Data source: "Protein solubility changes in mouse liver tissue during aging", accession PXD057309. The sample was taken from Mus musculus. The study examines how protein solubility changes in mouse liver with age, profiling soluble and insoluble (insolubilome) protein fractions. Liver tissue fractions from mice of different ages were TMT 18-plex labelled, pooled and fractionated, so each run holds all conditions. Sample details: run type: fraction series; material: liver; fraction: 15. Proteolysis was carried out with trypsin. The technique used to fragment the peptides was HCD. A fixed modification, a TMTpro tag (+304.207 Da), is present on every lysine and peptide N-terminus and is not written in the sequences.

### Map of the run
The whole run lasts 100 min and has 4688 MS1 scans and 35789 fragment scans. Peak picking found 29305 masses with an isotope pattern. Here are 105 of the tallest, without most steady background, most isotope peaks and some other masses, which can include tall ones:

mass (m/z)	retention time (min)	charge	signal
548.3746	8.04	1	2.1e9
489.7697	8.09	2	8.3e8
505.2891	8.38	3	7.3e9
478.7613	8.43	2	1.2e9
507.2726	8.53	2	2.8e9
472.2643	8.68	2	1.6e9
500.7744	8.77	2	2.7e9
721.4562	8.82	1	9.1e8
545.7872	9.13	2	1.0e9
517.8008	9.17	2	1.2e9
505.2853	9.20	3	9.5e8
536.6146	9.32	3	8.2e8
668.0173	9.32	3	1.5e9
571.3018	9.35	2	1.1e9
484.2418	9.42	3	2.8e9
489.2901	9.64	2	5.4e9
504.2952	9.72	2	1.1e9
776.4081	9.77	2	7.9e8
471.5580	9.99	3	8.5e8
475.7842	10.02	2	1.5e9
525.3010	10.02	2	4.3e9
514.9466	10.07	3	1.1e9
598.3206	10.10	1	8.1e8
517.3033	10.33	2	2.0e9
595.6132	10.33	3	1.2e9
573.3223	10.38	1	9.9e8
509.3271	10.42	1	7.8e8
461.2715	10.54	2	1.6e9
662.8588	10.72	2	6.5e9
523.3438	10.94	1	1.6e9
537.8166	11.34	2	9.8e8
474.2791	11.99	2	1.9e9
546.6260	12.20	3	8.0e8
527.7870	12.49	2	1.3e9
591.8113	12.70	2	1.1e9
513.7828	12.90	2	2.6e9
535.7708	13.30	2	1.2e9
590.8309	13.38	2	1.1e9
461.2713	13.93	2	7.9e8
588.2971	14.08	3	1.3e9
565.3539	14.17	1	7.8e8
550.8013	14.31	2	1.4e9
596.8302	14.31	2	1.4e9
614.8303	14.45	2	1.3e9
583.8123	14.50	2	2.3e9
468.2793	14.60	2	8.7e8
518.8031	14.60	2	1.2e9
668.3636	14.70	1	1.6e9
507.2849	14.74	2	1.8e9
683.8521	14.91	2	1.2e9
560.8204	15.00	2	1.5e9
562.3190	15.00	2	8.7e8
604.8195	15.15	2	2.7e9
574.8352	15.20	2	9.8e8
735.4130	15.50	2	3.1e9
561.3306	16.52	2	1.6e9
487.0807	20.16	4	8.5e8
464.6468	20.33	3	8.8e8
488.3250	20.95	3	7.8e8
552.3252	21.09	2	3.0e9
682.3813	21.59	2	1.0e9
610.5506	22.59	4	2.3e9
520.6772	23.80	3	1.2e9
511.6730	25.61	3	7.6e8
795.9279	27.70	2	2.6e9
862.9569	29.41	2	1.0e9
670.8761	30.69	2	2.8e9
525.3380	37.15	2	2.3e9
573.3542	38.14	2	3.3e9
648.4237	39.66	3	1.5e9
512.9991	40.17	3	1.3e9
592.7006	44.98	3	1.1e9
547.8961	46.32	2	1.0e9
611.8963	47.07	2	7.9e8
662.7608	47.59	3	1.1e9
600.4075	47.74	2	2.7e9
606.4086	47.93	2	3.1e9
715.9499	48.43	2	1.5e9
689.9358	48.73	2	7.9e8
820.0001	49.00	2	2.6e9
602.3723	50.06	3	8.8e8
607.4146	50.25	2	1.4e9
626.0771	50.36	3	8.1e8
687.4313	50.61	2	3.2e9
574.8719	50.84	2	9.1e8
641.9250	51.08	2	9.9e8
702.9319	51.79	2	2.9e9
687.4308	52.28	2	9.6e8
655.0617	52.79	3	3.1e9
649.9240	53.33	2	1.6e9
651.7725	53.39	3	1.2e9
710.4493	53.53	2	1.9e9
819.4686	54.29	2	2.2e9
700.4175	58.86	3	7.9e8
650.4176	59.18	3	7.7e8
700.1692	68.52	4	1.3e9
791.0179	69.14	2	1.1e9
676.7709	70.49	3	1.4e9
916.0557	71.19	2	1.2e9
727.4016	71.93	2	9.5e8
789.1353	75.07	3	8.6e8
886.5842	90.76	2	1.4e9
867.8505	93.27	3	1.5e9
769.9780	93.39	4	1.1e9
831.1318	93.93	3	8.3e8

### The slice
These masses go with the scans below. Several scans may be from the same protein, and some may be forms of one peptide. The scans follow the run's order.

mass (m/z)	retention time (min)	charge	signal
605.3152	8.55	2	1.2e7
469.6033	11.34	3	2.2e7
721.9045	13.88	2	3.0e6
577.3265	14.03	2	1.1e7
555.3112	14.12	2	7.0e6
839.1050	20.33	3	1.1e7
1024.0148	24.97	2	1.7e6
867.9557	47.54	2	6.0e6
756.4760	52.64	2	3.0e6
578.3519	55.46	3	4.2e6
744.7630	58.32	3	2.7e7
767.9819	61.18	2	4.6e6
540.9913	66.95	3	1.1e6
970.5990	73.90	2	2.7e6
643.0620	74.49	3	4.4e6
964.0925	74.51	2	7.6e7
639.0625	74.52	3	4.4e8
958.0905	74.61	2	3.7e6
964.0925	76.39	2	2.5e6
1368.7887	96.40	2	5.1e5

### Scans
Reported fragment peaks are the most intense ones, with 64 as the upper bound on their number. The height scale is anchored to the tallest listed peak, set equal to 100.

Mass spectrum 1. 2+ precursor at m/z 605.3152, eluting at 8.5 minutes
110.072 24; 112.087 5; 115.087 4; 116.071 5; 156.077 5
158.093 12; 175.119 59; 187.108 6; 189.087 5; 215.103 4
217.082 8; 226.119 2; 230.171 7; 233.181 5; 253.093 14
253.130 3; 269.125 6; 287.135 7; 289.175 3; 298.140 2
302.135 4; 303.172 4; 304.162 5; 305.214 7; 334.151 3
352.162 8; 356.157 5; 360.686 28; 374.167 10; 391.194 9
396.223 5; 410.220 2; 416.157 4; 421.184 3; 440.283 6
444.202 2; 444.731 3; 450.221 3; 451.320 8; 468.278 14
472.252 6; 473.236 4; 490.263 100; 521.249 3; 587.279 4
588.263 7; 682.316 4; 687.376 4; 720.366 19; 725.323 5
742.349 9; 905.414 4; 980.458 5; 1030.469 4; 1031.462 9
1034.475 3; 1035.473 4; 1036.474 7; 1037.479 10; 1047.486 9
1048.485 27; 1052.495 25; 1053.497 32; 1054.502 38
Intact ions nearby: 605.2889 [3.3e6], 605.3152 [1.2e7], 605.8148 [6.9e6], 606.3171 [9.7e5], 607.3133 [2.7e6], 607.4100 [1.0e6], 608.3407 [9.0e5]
Fragment ions: y1+ 175.119 | y2+ 304.162 | y3+ 391.194 | y4+ 490.263 | y6+ 742.349 | b1+ 468.278 | b3+ 720.366 | b4++ 410.220 | y1-NH3+ 158.093 | y2-NH3+ 287.135 | y3-NH3+ 374.167 | y4-H2O+ 472.252 | y4-NH3+ 473.236 | y5-H2O+ 587.279 | y5-NH3+ 588.263 | y6-NH3+ 725.323 | b5-H2O++ 444.731 | a1+ 440.283 | internal-VS 187.108 | internal-SE-CO 189.087 | internal-DV 215.103 | internal-SE 217.082 | internal-HD 253.093 | internal-DVS 302.135 | internal-HDV 352.162 | imm(H) 110.072 | imm(R-NH3) 112.087 | whole tag 305.214
First choice: YHDVSER (confidence 0.98)
From: Phosphatidylinositol-glycan-specific phospholipase D (Gpld1, O70362)

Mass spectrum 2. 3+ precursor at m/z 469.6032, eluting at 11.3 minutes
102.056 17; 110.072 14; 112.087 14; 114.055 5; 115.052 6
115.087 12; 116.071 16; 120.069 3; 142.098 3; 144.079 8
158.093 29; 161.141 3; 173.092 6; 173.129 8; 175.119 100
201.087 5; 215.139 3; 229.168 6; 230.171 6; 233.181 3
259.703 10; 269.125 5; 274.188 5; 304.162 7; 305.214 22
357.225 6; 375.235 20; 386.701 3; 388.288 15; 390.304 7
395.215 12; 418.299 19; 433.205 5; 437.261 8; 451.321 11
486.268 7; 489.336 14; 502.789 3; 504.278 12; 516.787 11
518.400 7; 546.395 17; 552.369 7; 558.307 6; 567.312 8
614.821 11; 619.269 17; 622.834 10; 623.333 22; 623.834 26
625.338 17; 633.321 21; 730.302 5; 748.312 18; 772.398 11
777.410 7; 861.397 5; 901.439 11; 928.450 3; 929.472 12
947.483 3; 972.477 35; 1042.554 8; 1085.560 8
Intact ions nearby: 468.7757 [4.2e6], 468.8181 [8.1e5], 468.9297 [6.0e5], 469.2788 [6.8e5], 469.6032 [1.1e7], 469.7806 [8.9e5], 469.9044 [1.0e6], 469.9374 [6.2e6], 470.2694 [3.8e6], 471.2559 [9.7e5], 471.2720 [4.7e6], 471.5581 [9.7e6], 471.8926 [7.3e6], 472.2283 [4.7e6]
Fragment ions: y1+ 175.119 | y2+ 274.188 | y3+ 375.235 | y4+ 504.278 | y5+ 633.321 | y6++ 395.215 | b1+ 418.299 | b2+ 489.336 | b6++ 516.787 | b7++ 567.312 | y1-NH3+ 158.093 | y3-H2O+ 357.225 | y4-H2O+ 486.268 | y6-NH3+ 772.398 | y6-NH3++ 386.701 | y7-NH3+ 901.439 | y8-NH3+ 972.477 | b7-H2O++ 558.307 | a1+ 390.304 | internal-AE-CO 173.092 | internal-AE 201.087 | imm(E) 102.056 | imm(R-NH3) 112.087 | whole tag 305.214
First choice: LAEREETVR (confidence 0.99)
From: A-kinase anchor protein 13 (Akap13, E9Q394)

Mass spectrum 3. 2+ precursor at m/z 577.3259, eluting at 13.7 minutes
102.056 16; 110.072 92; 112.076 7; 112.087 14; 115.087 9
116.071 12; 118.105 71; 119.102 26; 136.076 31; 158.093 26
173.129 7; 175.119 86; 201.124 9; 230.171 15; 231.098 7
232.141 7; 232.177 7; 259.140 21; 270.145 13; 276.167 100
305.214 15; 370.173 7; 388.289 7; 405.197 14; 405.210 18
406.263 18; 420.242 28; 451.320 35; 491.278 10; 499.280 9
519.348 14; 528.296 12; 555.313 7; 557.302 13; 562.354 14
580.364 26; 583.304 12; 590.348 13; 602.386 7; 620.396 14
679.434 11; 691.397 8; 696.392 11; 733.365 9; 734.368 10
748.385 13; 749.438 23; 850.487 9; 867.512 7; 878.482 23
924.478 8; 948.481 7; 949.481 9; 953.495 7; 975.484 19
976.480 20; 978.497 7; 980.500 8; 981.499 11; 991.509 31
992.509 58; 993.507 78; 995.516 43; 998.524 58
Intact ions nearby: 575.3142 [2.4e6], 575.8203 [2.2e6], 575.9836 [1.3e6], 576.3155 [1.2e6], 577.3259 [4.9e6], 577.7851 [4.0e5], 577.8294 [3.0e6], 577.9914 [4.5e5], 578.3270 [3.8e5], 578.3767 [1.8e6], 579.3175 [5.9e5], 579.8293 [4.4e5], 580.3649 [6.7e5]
Fragment ions: y1+ 175.119 | y2+ 276.167 | y3+ 405.210 | y6+ 748.385 | b1+ 406.263 | b2+ 519.348 | b3+ 620.396 | b4+ 749.438 | b5+ 878.482 | y1-NH3+ 158.093 | y2-NH3+ 259.140 | b3-H2O+ 602.386 | a5+ 850.487 | imm(E) 102.056 | imm(R-NH3) 112.087 | whole tag 305.214
First choice: TLTEETR (confidence 0.99)
From: ATPase family AAA domain-containing protein 3A (Atad3a, Q925I1)

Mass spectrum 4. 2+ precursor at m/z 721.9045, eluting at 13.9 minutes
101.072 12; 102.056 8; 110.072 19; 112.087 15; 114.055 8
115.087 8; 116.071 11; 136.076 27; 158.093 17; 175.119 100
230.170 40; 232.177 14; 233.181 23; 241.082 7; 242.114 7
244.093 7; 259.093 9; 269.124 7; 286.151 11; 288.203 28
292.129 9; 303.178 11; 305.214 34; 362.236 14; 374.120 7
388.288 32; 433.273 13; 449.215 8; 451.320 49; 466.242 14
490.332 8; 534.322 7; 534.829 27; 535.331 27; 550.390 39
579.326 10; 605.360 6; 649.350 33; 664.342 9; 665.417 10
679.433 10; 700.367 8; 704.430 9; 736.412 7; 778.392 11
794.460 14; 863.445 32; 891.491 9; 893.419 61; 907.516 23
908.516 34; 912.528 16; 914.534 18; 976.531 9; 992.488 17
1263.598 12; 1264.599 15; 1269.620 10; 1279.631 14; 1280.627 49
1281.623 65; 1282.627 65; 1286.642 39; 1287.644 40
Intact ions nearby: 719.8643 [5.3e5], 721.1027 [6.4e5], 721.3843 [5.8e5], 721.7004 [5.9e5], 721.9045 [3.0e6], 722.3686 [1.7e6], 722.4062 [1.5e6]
Fragment ions: y1+ 451.320 | y2+ 550.390 | y3+ 665.417 | y4+ 794.460 | b1+ 362.236 | b2+ 433.273 | b3+ 534.322 | b4+ 649.350 | b5+ 778.392 | b6+ 893.419 | b7+ 992.488 | imm(E) 102.056 | whole tag 305.214
First choice: GATDEDVK (confidence 0.99)
From: DnaJ homolog subfamily B member 4 (Dnajb4, Q9D832)

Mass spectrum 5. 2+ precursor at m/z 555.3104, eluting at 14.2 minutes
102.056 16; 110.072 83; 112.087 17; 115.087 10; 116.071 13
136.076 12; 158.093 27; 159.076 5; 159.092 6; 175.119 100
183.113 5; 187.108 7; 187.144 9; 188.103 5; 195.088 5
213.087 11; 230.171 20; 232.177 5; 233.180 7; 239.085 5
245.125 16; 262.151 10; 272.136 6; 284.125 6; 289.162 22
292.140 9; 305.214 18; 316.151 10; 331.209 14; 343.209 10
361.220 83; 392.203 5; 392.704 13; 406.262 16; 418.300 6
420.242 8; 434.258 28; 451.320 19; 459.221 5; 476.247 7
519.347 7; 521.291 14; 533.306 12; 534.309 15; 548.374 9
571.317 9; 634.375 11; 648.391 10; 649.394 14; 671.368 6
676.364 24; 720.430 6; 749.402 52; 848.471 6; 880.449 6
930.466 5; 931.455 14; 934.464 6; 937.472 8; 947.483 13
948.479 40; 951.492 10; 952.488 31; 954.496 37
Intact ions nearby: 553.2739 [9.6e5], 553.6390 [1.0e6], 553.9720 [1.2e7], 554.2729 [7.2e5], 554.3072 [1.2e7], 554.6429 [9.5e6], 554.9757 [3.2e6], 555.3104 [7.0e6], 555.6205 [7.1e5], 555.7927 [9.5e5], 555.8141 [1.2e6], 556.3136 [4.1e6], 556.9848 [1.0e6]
Fragment ions: y1+ 175.119 | y2+ 262.151 | y3+ 361.220 | y4+ 476.247 | y6+ 676.364 | b1+ 434.258 | b2+ 521.291 | b3+ 634.375 | b4+ 749.402 | b5+ 848.471 | y1-NH3+ 158.093 | y2-NH3+ 245.125 | y3-H2O+ 343.209 | y4-NH3+ 459.221 | y5-H2O+ 571.317 | a1+ 406.262 | internal-VS 187.108 | internal-SLD 316.151 | imm(E) 102.056 | imm(R-NH3) 112.087 | whole tag 305.214
First choice: ESLDVSR (confidence 0.99)
From: Prolyl 3-hydroxylase 1 (P3h1, Q3V1T4)

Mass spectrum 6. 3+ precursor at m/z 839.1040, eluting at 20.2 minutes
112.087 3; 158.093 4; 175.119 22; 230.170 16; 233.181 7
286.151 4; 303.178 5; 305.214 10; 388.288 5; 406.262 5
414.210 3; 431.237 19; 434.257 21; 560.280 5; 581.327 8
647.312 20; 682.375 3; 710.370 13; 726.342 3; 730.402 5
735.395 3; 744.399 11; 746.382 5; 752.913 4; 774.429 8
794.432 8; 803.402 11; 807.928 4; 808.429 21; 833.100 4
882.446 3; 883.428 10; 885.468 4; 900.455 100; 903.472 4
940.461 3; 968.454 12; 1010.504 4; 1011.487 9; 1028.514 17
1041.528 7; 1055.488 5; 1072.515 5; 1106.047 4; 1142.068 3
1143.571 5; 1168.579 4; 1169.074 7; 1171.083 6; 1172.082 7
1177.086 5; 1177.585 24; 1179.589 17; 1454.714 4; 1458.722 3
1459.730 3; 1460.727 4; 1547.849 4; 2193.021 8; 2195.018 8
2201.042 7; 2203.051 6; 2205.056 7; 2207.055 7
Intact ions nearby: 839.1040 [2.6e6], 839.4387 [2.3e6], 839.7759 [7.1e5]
Fragment ions: y1+ 175.119 | y2+ 303.178 | y3+ 431.237 | y4+ 560.280 | y5+ 647.312 | y6+ 746.382 | y7+ 803.402 | y8+ 900.455 | y9+ 1028.514 | y11+ 1547.849 | y11++ 774.429 | y13++ 903.472 | y15++ 1041.528 | b1+ 434.257 | b2+ 581.327 | b3+ 710.370 | b5+ 968.454 | b6+ 1055.488 | b7++ 744.399 | b8++ 808.429 | b10++ 885.468 | y1-NH3+ 158.093 | y2-NH3+ 286.151 | y3-NH3+ 414.210 | y8-H2O+ 882.446 | y8-NH3+ 883.428 | y9-H2O+ 1010.504 | y9-NH3+ 1011.487 | b7-H2O++ 735.395 | a1+ 406.262 | a3+ 682.375 | a5+ 940.461 | prec-H2O+++ 833.100 | imm(R-NH3) 112.087 | whole tag 305.214
First choice: EFEEESKQPGVSEQQR (confidence 0.99)
From: Metastasis-associated protein MTA2 (Mta2, Q9R190)

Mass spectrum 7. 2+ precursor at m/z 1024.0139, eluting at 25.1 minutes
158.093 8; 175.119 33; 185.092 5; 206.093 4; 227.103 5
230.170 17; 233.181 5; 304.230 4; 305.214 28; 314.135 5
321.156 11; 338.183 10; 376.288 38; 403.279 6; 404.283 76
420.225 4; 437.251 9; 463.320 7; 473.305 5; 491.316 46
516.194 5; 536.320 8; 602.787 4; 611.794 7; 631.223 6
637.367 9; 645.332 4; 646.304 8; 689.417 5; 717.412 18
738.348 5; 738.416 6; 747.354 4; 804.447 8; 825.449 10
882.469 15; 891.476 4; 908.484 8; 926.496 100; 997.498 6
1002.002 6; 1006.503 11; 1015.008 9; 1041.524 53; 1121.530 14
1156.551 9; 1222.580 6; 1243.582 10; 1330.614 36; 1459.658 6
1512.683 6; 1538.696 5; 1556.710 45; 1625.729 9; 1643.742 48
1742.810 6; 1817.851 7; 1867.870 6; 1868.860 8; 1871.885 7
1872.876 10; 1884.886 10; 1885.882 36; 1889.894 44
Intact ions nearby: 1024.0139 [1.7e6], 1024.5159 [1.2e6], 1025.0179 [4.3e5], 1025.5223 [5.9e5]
Fragment ions: y1+ 175.119 | y2+ 338.183 | y3+ 437.251 | y4+ 536.320 | y5+ 637.367 | y6+ 738.416 | y7+ 825.449 | y8+ 926.496 | y9+ 1041.524 | y10+ 1156.551 | y11+ 1243.582 | y12+ 1330.614 | y13+ 1459.658 | y14+ 1556.710 | y15+ 1643.742 | b1+ 404.283 | b2+ 491.316 | b4+ 717.412 | b5+ 804.447 | b6+ 891.476 | b7+ 1006.503 | b8+ 1121.530 | b9+ 1222.580 | y1-NH3+ 158.093 | y2-NH3+ 321.156 | y3-NH3+ 420.225 | y8-H2O+ 908.484 | y14-H2O+ 1538.696 | y15-H2O+ 1625.729 | b2-H2O+ 473.305 | a1+ 376.288 | a2+ 463.320 | a4+ 689.417 | prec-H2O++ 1015.008 | internal-SP 185.092 | internal-PE 227.103 | internal-SPE 314.135 | internal-PESSD 516.194 | internal-PESSDD 631.223 | whole tag 305.214
First choice: VSPESSDDTSTTVVYR (confidence 0.99)
From: Isoform 2 of Glutaminase kidney isoform, mitochondrial (Gls, D3Z7P3-2)

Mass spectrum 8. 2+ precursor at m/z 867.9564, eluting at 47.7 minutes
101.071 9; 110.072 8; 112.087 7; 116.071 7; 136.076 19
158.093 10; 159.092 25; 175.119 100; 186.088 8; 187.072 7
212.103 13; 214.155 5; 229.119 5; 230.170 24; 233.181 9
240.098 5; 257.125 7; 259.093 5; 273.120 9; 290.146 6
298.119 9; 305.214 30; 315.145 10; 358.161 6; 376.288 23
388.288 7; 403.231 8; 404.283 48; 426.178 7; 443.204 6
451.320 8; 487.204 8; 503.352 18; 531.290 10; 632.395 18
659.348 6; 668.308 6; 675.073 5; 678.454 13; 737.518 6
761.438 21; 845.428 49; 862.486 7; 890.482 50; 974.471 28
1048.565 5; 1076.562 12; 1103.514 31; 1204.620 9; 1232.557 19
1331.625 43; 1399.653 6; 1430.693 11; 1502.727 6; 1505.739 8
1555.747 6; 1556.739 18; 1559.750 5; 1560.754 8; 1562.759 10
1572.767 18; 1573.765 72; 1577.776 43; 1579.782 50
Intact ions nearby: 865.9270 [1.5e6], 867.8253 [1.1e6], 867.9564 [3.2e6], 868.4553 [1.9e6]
Fragment ions: y1+ 175.119 | y2+ 290.146 | y3+ 403.231 | y4+ 531.290 | y5+ 659.348 | y6+ 845.428 | y7+ 974.471 | y8+ 1103.514 | y9+ 1232.557 | y10+ 1331.625 | b1+ 404.283 | b2+ 503.352 | b3+ 632.395 | b4+ 761.438 | b5+ 890.482 | b6+ 1076.562 | b7+ 1204.620 | y1-NH3+ 158.093 | y2-NH3+ 273.120 | a1+ 376.288 | a5+ 862.486 | a6+ 1048.565 | internal-VE 229.119 | internal-QQ 257.125 | internal-EE 259.093 | internal-WQ 315.145 | internal-VEE 358.161 | internal-WQQ 443.204 | internal-VEEE 487.204 | imm(Q) 101.071 | imm(R-NH3) 112.087 | imm(W) 159.092 | whole tag 305.214
First choice: VVEEEWQQIDR (confidence 0.99)
From: Lamina-associated polypeptide 2, isoforms alpha/zeta (Tmpo, Q61033)

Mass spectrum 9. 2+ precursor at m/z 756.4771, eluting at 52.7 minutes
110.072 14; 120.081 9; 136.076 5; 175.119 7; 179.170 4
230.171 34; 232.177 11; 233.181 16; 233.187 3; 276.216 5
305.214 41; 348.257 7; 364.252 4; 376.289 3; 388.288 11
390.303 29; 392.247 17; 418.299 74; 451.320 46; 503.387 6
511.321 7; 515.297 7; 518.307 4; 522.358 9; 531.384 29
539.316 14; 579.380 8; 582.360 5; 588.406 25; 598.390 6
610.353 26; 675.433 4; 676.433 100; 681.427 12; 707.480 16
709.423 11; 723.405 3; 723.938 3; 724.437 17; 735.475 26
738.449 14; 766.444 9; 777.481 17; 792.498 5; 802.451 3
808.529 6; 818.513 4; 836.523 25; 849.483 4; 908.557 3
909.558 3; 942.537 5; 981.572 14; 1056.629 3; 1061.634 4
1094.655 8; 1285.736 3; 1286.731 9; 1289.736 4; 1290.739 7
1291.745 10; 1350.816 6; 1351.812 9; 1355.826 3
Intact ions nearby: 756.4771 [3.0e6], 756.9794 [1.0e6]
Fragment ions: y1+ 451.320 | y2+ 522.358 | y3+ 579.380 | y4+ 676.433 | y5+ 777.481 | y7+ 981.572 | y8+ 1094.655 | b1+ 418.299 | b2+ 531.384 | b3+ 588.406 | b4+ 735.475 | b5+ 836.523 | b8+ 1061.634 | y8-NH3++ 539.316 | b5-H2O+ 818.513 | a1+ 390.303 | a2+ 503.387 | a4+ 707.480 | a5+ 808.529 | imm(F) 120.081 | whole tag 305.214
First choice: LIGFTPGAK (confidence 0.99)
From: Transmembrane protein 94 (Tmem94, Q7TSH8)
Probably mixed in: SFAVGM(ox)FK (2+), giving y2+ 598.390 | b3+ 610.353 | b4+ 709.423 | b5+ 766.444 | y4+ 802.451

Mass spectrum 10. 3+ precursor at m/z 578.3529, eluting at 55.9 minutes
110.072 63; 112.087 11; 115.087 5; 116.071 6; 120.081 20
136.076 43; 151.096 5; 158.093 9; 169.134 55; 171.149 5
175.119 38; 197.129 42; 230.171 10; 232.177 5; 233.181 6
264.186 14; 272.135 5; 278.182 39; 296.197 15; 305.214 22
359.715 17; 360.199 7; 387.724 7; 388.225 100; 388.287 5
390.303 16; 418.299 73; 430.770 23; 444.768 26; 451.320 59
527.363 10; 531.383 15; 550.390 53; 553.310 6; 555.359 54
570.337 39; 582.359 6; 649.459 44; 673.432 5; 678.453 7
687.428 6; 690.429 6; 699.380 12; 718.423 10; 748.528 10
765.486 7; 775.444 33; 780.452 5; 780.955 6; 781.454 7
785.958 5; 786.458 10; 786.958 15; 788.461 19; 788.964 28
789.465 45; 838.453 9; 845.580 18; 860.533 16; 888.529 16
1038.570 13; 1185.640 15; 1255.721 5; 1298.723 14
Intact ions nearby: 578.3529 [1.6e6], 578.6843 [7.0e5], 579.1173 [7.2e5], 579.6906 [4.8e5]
Fragment ions: y1+ 175.119 | y3+ 360.199 | y5+ 570.337 | y6+ 699.380 | b1+ 418.299 | b2+ 531.383 | b3+ 678.453 | b4+ 765.486 | b7++ 582.359 | b9++ 687.428 | y1-NH3+ 158.093 | y2-NH3+ 272.135 | y5-NH3+ 553.310 | y7-NH3+ 838.453 | y9-NH3+ 1038.570 | y10-NH3+ 1185.640 | y11-NH3+ 1298.723 | a1+ 390.303 | imm(R-NH3) 112.087 | imm(F) 120.081 | whole tag 305.214
First choice: ILFSIREPIANR (confidence 0.99)
From: NAD kinase 2, mitochondrial (Nadk2, Q8C5H8)
Probably mixed in: LHYGLPVVVK (3+), giving y1+ 451.320 | y2+ 550.390 | b2+ 555.359 | y3+ 649.459 | b3+ 718.423 | y4+ 748.528 | b4+ 775.444 | y5+ 845.580 | b5+ 888.529

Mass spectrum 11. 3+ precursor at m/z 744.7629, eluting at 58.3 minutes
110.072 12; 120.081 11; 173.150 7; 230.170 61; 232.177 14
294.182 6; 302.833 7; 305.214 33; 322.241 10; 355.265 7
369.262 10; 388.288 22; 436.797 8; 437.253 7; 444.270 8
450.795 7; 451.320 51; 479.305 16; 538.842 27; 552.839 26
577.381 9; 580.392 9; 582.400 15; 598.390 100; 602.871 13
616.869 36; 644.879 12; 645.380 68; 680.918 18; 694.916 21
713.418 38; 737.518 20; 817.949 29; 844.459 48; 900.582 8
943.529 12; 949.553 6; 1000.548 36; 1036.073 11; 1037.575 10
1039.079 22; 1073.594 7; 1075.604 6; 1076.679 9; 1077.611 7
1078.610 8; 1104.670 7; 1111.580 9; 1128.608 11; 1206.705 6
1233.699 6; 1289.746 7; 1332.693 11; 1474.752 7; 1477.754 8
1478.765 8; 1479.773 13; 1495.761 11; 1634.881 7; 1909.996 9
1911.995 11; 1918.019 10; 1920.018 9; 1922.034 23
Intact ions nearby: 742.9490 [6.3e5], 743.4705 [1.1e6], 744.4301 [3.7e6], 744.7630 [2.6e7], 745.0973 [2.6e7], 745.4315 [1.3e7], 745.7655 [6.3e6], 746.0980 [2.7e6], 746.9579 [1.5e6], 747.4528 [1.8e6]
Fragment ions: y1+ 451.320 | y2+ 598.390 | y3+ 713.418 | y4+ 844.459 | y5+ 943.529 | y6+ 1000.548 | y7+ 1128.608 | y9+ 1332.693 | y10+ 1495.761 | b1+ 737.518 | b1++ 369.262 | b2+ 900.582 | b2++ 450.795 | b3++ 479.305 | b4+ 1104.670 | b4++ 552.839 | b5++ 616.869 | b6+ 1289.746 | b6++ 645.380 | b7++ 694.916 | b9+ 1634.881 | b9++ 817.949 | y7-NH3+ 1111.580 | y10-H2O+ 1477.754 | a4+ 1076.679 | imm(F) 120.081 | whole tag 305.214 | y10-H2O+ isotope 1478.765 | y10-H2O+ 2nd isotope 1479.773
First choice: KYGFQGVMDFK (confidence 0.99)
From: Phytanoyl-CoA dioxygenase, peroxisomal (Phyh, O35386)

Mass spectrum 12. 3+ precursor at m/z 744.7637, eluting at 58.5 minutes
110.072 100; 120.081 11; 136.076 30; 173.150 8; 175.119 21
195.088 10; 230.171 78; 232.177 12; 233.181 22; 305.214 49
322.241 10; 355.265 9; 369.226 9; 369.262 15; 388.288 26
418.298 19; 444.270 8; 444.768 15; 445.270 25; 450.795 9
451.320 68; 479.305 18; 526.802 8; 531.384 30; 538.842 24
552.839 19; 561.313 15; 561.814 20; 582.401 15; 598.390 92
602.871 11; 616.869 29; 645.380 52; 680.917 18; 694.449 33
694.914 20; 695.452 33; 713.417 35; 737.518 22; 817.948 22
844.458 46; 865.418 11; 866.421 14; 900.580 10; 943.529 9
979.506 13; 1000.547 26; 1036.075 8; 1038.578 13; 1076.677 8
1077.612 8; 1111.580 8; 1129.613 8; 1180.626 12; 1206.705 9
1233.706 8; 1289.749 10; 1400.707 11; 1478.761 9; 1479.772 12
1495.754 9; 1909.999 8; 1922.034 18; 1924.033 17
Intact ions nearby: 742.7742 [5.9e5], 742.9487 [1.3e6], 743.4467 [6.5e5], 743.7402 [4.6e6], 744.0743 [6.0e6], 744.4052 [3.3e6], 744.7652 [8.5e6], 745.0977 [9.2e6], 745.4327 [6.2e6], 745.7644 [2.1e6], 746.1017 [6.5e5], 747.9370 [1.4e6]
Same precursor as scan 11 and at about the same time. Shared peaks include that scan's b9++, y1+, y2+, y3+, y4+, y5+, y6+ and y10+.
Fragment ions: y1+ 451.320 | y2+ 598.390 | y3+ 713.417 | y4+ 844.458 | y5+ 943.529 | y6+ 1000.547 | y10+ 1495.754 | b1+ 737.518 | b1++ 369.262 | b2+ 900.580 | b2++ 450.795 | b3++ 479.305 | b4++ 552.839 | b5++ 616.869 | b6+ 1289.749 | b6++ 645.380 | b7++ 694.914 | b9++ 817.948 | y7-NH3+ 1111.580 | imm(F) 120.081 | imm(Y) 136.076 | whole tag 305.214
First choice: KYGFQGVMDFK (confidence 0.99)
From: Phytanoyl-CoA dioxygenase, peroxisomal (Phyh, O35386)

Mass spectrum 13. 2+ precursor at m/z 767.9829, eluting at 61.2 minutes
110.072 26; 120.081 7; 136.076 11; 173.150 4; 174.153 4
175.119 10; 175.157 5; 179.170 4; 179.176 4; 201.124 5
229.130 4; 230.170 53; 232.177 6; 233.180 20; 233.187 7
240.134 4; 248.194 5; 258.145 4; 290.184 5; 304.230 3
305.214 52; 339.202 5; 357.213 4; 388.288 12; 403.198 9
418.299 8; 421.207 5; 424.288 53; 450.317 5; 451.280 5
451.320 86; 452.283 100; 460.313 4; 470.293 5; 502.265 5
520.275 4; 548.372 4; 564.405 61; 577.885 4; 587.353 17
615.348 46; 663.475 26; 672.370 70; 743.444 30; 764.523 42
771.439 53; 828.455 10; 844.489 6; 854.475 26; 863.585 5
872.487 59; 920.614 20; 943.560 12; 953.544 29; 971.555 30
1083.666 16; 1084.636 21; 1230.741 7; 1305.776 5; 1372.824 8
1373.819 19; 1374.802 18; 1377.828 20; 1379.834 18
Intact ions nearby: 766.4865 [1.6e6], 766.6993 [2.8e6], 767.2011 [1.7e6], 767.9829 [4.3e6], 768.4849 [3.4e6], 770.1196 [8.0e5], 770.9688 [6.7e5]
Fragment ions: y1+ 451.320 | y2+ 564.405 | y3+ 663.475 | y4+ 764.523 | y5+ 863.585 | y6+ 920.614 | b1+ 452.283 | b2+ 615.348 | b3+ 672.370 | b4+ 771.439 | b5+ 872.487 | b6+ 971.555 | b7+ 1084.636 | b5-H2O+ 854.475 | b6-H2O+ 953.544 | a1+ 424.288 | a2+ 587.353 | a4+ 743.444 | a5+ 844.489 | a6+ 943.560 | internal-VT 201.124 | internal-GVT-H2O 240.134 | internal-GVT 258.145 | internal-GVTV 357.213 | internal-YGVT 421.207 | imm(F) 120.081 | imm(Y) 136.076 | whole tag 305.214
First choice: FYGVTVLK (confidence 0.99)
From: Prolyl 3-hydroxylase 1 (P3h1, Q3V1T4)

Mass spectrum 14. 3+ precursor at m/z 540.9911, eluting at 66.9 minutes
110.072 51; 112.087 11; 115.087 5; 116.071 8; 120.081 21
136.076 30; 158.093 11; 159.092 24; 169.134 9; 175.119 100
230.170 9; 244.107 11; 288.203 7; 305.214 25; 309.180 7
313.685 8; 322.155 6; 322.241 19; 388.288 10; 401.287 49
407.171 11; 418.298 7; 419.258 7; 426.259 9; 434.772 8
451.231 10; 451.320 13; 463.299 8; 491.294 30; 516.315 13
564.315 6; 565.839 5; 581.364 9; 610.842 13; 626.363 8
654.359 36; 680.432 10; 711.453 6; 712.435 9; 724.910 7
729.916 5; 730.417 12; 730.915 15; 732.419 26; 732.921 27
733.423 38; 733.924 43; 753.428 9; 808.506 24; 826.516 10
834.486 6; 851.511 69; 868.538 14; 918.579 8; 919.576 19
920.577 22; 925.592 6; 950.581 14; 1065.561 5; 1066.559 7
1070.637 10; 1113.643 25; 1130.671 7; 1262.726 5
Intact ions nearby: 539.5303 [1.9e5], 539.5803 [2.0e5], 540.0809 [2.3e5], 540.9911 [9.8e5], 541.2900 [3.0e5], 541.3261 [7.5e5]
Fragment ions: y1+ 175.119 | y2+ 288.203 | y3+ 401.287 | y4+ 516.315 | y7+ 868.538 | y7++ 434.772 | y9+ 1130.671 | y9++ 565.839 | b1+ 491.294 | b2+ 654.359 | b3+ 753.428 | b7++ 610.842 | y1-NH3+ 158.093 | y7-NH3+ 851.511 | y7-NH3++ 426.259 | y8-NH3+ 950.581 | y9-NH3+ 1113.643 | a1+ 463.299 | a2+ 626.363 | imm(R-NH3) 112.087 | imm(Y) 136.076 | imm(W) 159.092 | whole tag 305.214
First choice: WYVPVRDLLR (confidence 0.99)
From: Phosphatidylinositol-glycan-specific phospholipase D (Gpld1, O70362)

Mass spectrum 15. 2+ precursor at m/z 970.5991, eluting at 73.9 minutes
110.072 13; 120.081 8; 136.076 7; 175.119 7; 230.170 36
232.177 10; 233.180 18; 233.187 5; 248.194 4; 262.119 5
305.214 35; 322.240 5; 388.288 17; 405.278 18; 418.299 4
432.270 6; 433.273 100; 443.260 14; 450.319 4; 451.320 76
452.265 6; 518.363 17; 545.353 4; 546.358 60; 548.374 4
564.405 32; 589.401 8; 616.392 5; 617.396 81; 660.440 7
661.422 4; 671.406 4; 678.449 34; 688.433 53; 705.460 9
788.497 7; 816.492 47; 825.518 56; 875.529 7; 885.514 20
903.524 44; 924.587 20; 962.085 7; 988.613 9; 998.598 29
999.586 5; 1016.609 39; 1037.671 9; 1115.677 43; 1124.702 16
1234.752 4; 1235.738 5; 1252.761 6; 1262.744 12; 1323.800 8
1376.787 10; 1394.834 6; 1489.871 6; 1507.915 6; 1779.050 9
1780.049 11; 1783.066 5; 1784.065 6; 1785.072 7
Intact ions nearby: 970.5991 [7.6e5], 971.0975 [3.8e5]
Fragment ions: y1+ 451.320 | y2+ 564.405 | y3+ 678.449 | y4+ 825.518 | y5+ 924.587 | y6+ 1037.671 | y7+ 1124.702 | y8+ 1252.761 | y9+ 1323.800 | y10+ 1394.834 | y11+ 1507.915 | b1+ 433.273 | b2+ 546.358 | b3+ 617.396 | b4+ 688.433 | b5+ 816.492 | b6+ 903.524 | b7+ 1016.609 | b8+ 1115.677 | b9+ 1262.744 | b10+ 1376.787 | b11+ 1489.871 | y3-H2O+ 660.440 | y3-NH3+ 661.422 | y8-H2O+ 1234.752 | y8-NH3+ 1235.738 | b4-NH3+ 671.406 | b6-H2O+ 885.514 | b7-H2O+ 998.598 | b7-NH3+ 999.586 | a1+ 405.278 | a2+ 518.363 | a3+ 589.401 | a5+ 788.497 | a6+ 875.529 | a7+ 988.613 | prec-NH3++ 962.085 | internal-FN 262.119 | imm(F) 120.081 | whole tag 305.214
First choice: QLAAQSLVFNLK (confidence 0.99)
From: Ubiquitin-conjugating enzyme E2 J2 (Ube2j2, Q6P073)

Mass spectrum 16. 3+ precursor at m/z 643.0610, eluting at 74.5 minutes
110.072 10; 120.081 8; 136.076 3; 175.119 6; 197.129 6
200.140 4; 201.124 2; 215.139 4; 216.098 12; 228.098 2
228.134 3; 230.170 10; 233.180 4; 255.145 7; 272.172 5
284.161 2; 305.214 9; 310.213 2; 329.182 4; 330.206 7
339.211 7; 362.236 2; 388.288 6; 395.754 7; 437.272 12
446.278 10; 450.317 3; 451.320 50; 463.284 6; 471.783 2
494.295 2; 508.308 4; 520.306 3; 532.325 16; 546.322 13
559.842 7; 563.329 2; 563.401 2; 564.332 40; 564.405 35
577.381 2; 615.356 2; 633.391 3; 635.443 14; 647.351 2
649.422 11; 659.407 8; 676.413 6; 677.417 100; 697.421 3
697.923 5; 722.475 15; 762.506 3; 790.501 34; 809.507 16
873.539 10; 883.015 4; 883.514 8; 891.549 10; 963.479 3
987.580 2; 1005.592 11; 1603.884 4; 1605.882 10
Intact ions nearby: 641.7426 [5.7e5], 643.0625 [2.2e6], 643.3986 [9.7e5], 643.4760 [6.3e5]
Fragment ions: y1+ 451.320 | y2+ 564.405 | y3+ 635.443 | y4+ 722.475 | y5+ 809.507 | b1+ 362.236 | b2+ 463.284 | b3+ 564.332 | b4+ 677.417 | b5+ 790.501 | b6+ 891.549 | b7+ 1005.592 | b3-H2O+ 546.322 | b4-H2O+ 659.407 | b6-H2O+ 873.539 | b7-H2O+ 987.580 | a4+ 649.422 | a5+ 762.506 | internal-TL-H2O 197.129 | internal-NL-CO 200.140 | internal-LS 201.124 | internal-TL 215.139 | internal-TN 216.098 | internal-NL 228.134 | internal-ITN 329.182 | whole tag 305.214
First choice: GTTLITNLSSALK (confidence 0.90)
From: Cytochrome P450 (Cyp2d22, Q9JKY7)

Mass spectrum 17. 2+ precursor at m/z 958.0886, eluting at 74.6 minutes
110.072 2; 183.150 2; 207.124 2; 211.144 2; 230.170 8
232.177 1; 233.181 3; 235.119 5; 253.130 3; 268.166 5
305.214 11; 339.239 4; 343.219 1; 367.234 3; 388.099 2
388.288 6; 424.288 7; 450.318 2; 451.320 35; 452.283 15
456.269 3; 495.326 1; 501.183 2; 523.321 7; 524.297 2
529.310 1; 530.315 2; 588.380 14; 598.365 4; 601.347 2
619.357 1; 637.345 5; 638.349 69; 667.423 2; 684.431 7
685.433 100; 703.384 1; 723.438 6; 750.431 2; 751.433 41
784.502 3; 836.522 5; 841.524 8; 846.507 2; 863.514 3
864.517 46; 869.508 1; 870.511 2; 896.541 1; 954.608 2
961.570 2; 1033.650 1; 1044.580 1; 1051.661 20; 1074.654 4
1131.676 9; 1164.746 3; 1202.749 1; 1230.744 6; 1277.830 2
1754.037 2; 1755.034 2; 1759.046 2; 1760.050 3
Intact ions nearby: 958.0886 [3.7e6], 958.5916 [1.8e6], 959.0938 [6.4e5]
Fragment ions: y1+ 451.320 | y2+ 588.380 | y3+ 685.433 | y4+ 784.502 | y5+ 841.524 | y6+ 954.608 | y7+ 1051.661 | y8+ 1164.746 | y9+ 1277.830 | b1+ 452.283 | b2+ 523.321 | b3+ 638.349 | b4+ 751.433 | b5+ 864.517 | b6+ 961.570 | b7+ 1074.654 | b8+ 1131.676 | b9+ 1230.744 | y3-H2O+ 667.423 | b5-H2O+ 846.507 | a1+ 424.288 | a2+ 495.326 | a4+ 723.438 | a5+ 836.522 | a9+ 1202.749 | internal-LP-CO 183.150 | internal-PH-CO 207.124 | internal-LP 211.144 | internal-PH 235.119 | internal-PLG 268.166 | internal-PLGV 367.234 | internal-PLGVPH 601.347 | imm(H) 110.072 | whole tag 305.214
First choice: FADILPLGVPHK (confidence 0.99)
From: Cytochrome P450 (Cyp2d22, Q9JKY7)

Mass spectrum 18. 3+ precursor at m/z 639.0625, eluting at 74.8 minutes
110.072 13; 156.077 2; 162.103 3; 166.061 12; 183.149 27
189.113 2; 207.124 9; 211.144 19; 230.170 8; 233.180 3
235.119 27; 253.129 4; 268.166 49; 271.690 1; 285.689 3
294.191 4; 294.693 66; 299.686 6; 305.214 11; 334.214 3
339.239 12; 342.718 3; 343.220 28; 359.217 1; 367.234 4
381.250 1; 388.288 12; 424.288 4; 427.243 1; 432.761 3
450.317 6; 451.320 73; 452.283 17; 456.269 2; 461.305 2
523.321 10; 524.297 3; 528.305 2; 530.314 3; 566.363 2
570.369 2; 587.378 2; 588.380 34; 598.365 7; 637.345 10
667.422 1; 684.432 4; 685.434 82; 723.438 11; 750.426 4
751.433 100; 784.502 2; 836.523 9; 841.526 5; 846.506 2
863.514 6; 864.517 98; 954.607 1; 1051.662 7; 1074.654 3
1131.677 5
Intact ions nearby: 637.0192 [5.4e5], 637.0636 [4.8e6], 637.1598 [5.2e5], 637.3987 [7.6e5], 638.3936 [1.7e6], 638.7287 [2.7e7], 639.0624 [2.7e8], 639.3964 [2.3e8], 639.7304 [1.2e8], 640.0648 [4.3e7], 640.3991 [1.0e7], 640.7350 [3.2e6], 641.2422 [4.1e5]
Same neutral mass as scan 17, in a different charge state and at about the same time. Shared peaks include that scan's b8+, y1+, y2+, y3+, y4+, y5+, y6+ and y7+.
Fragment ions: y1+ 451.320 | y2+ 588.380 | y2++ 294.693 | y3+ 685.434 | y3++ 343.220 | y4+ 784.502 | y5+ 841.526 | y6+ 954.607 | y7+ 1051.662 | b1+ 452.283 | b2+ 523.321 | b4+ 751.433 | b5+ 864.517 | b7+ 1074.654 | b8+ 1131.677 | y2-H2O+ 570.369 | y3-H2O+ 667.422 | b5-H2O+ 846.506 | a1+ 424.288 | a4+ 723.438 | a5+ 836.523 | internal-LP-CO 183.149 | internal-PH-CO 207.124 | internal-LP 211.144 | internal-PH 235.119 | internal-PLG 268.166 | internal-PLGV 367.234 | internal-LPLG 381.250 | imm(H) 110.072 | whole tag 305.214
First choice: FADILPLGVPHK (confidence 0.99)
From: Cytochrome P450 (Cyp2d22, Q9JKY7)

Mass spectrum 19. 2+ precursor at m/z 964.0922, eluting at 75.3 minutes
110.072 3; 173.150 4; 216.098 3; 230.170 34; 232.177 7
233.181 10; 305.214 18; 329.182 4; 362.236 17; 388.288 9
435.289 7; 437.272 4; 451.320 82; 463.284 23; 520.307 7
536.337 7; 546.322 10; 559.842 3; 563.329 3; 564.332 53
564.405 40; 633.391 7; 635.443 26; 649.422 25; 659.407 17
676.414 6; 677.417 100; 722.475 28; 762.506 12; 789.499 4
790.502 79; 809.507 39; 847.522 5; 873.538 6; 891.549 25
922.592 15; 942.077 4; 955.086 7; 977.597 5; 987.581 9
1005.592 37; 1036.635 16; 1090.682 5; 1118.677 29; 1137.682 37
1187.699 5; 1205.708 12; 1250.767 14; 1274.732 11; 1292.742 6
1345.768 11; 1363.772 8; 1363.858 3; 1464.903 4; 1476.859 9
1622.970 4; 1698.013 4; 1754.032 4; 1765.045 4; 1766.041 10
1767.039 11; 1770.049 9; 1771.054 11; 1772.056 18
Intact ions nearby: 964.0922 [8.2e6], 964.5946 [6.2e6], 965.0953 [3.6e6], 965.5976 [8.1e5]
Same neutral mass as scan 16, in a different charge state. Recurring here: scan 16's b5+, b6+, b7+, y1+, y2+, y3+, y4+ and y5+.
Fragment ions: y1+ 451.320 | y2+ 564.405 | y3+ 635.443 | y4+ 722.475 | y5+ 809.507 | y6+ 922.592 | y7+ 1036.635 | y8+ 1137.682 | y9+ 1250.767 | y10+ 1363.858 | y11+ 1464.903 | b1+ 362.236 | b2+ 463.284 | b3+ 564.332 | b4+ 677.417 | b5+ 790.502 | b6+ 891.549 | b7+ 1005.592 | b8+ 1118.677 | b9+ 1205.708 | b10+ 1292.742 | b11+ 1363.772 | b12+ 1476.859 | b3-H2O+ 546.322 | b4-H2O+ 659.407 | b6-H2O+ 873.538 | b7-H2O+ 987.581 | b9-H2O+ 1187.699 | b10-H2O+ 1274.732 | b11-H2O+ 1345.768 | a2+ 435.289 | a3+ 536.337 | a4+ 649.422 | a5+ 762.506 | a7+ 977.597 | a8+ 1090.682 | prec-H2O++ 955.086 | internal-TN 216.098 | internal-ITN 329.182 | whole tag 305.214
First choice: GTTLITNLSSALK (confidence 0.99)
From: Cytochrome P450 (Cyp2d22, Q9JKY7)

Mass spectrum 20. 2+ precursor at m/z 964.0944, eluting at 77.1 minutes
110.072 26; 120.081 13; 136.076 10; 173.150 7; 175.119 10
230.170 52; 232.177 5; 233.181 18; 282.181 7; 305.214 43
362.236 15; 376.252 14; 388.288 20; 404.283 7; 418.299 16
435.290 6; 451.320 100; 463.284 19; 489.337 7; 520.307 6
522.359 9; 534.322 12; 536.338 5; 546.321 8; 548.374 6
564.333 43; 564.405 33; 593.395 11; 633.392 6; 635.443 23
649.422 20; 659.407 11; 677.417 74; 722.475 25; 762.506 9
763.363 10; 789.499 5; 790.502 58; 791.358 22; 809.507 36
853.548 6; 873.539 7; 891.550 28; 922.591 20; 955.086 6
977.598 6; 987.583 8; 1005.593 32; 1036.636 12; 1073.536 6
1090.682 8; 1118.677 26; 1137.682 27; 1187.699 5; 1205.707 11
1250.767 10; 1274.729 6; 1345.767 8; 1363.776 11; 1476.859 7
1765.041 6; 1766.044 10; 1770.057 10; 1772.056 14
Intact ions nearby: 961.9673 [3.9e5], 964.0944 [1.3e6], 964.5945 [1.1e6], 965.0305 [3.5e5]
Same precursor as scan 19, but 2 min later. Shared peaks include scan 19's y2+, y3+, y4+, y5+, y6+, y7+, y8+ and y9+.
Fragment ions: y1+ 451.320 | y2+ 564.405 | y3+ 635.443 | y4+ 722.475 | y5+ 809.507 | y6+ 922.591 | y7+ 1036.636 | y8+ 1137.682 | y9+ 1250.767 | b1+ 362.236 | b2+ 463.284 | b3+ 564.333 | b4+ 677.417 | b5+ 790.502 | b6+ 891.550 | b7+ 1005.593 | b8+ 1118.677 | b9+ 1205.707 | b11+ 1363.776 | b12+ 1476.859 | b3-H2O+ 546.321 | b4-H2O+ 659.407 | b6-H2O+ 873.539 | b7-H2O+ 987.583 | b9-H2O+ 1187.699 | b10-H2O+ 1274.729 | b11-H2O+ 1345.767 | a2+ 435.290 | a3+ 536.338 | a4+ 649.422 | a5+ 762.506 | a7+ 977.598 | a8+ 1090.682 | prec-H2O++ 955.086 | whole tag 305.214
First choice: GTTLITNLSSALK (confidence 0.99)
From: Cytochrome P450 (Cyp2d22, Q9JKY7)

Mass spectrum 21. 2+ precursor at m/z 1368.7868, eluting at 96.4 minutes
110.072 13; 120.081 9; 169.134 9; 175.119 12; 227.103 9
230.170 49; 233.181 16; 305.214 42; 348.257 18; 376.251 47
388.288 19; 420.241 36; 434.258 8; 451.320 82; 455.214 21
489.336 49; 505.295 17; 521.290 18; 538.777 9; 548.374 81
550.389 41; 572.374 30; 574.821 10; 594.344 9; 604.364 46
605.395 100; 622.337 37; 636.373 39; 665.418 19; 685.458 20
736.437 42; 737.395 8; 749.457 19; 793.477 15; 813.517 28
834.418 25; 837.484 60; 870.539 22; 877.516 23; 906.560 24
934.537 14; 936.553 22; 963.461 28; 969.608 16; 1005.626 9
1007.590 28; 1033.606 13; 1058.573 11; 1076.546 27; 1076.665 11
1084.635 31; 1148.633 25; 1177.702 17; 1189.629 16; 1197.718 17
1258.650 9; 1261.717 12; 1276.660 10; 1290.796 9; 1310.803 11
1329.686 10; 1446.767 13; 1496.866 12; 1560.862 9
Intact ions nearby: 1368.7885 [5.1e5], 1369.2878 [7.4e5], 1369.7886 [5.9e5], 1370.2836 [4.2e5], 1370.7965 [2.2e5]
Fragment ions: y1+ 451.320 | y2+ 550.389 | y3+ 665.418 | y4+ 793.477 | y5+ 906.560 | y6+ 1005.626 | y7+ 1076.665 | y8+ 1177.702 | y9+ 1290.796 | b1+ 420.241 | b2+ 521.290 | b3+ 622.337 | b5+ 834.418 | b6+ 963.461 | b7+ 1076.546 | b8+ 1189.629 | b9+ 1276.660 | b11+ 1446.767 | b9-H2O+ 1258.650 | b10-H2O+ 1329.686 | a3+ 594.344 | internal-PDEL 455.214 | whole tag 305.214
First choice: DTTPDELLSAVLTAVLQDVK (confidence 0.99)
From: 3-ketoacyl-CoA thiolase B, peroxisomal (Acaa1b, Q8VCH0)

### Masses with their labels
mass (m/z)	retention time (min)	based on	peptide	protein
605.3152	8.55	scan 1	YHDVSER	Gpld1
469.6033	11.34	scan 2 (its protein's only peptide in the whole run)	LAEREETVR	Akap13 (rests on one peptide)
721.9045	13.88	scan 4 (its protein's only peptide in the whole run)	GATDEDVK	Dnajb4 (rests on one peptide)
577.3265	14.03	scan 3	TLTEETR	Atad3a
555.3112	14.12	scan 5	ESLDVSR	P3h1
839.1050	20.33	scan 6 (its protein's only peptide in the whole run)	EFEEESKQPGVSEQQR	Mta2 (rests on one peptide)
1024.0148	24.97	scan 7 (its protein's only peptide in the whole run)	VSPESSDDTSTTVVYR	Gls (rests on one peptide)
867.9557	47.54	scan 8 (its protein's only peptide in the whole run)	VVEEEWQQIDR	Tmpo (rests on one peptide)
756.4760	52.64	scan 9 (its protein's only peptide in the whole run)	LIGFTPGAK	Tmem94 (rests on one peptide)
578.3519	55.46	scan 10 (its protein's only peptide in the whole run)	ILFSIREPIANR	Nadk2 (rests on one peptide)
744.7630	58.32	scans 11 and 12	KYGFQGVMDFK	Phyh
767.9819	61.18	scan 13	FYGVTVLK	P3h1
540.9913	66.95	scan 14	WYVPVRDLLR	Gpld1
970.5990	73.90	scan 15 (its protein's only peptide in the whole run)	QLAAQSLVFNLK	Ube2j2 (rests on one peptide)
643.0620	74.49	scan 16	GTTLITNLSSALK	Cyp2d22
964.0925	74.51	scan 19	GTTLITNLSSALK	Cyp2d22
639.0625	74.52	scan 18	FADILPLGVPHK	Cyp2d22
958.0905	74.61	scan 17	FADILPLGVPHK	Cyp2d22
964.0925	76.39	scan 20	GTTLITNLSSALK	Cyp2d22
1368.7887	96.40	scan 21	DTTPDELLSAVLTAVLQDVK	Acaa1b

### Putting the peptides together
- Scans 1 and 14: 2 peptides of Phosphatidylinositol-glycan-specific phospholipase D (Gpld1, O70362). These scans cover residues 80-86 and 178-187 of its 837 residues.
- Scans 5 and 13: 2 peptides of Prolyl 3-hydroxylase 1 (P3h1, Q3V1T4). These scans cover residues 441-447 and 516-523 of its 739 residues.
- Scans 16, 17, 18, 19 and 20: 2 peptides of Cytochrome P450 (Cyp2d22, Q9JKY7). These scans cover residues 369-380 and 395-407 of its 500 residues.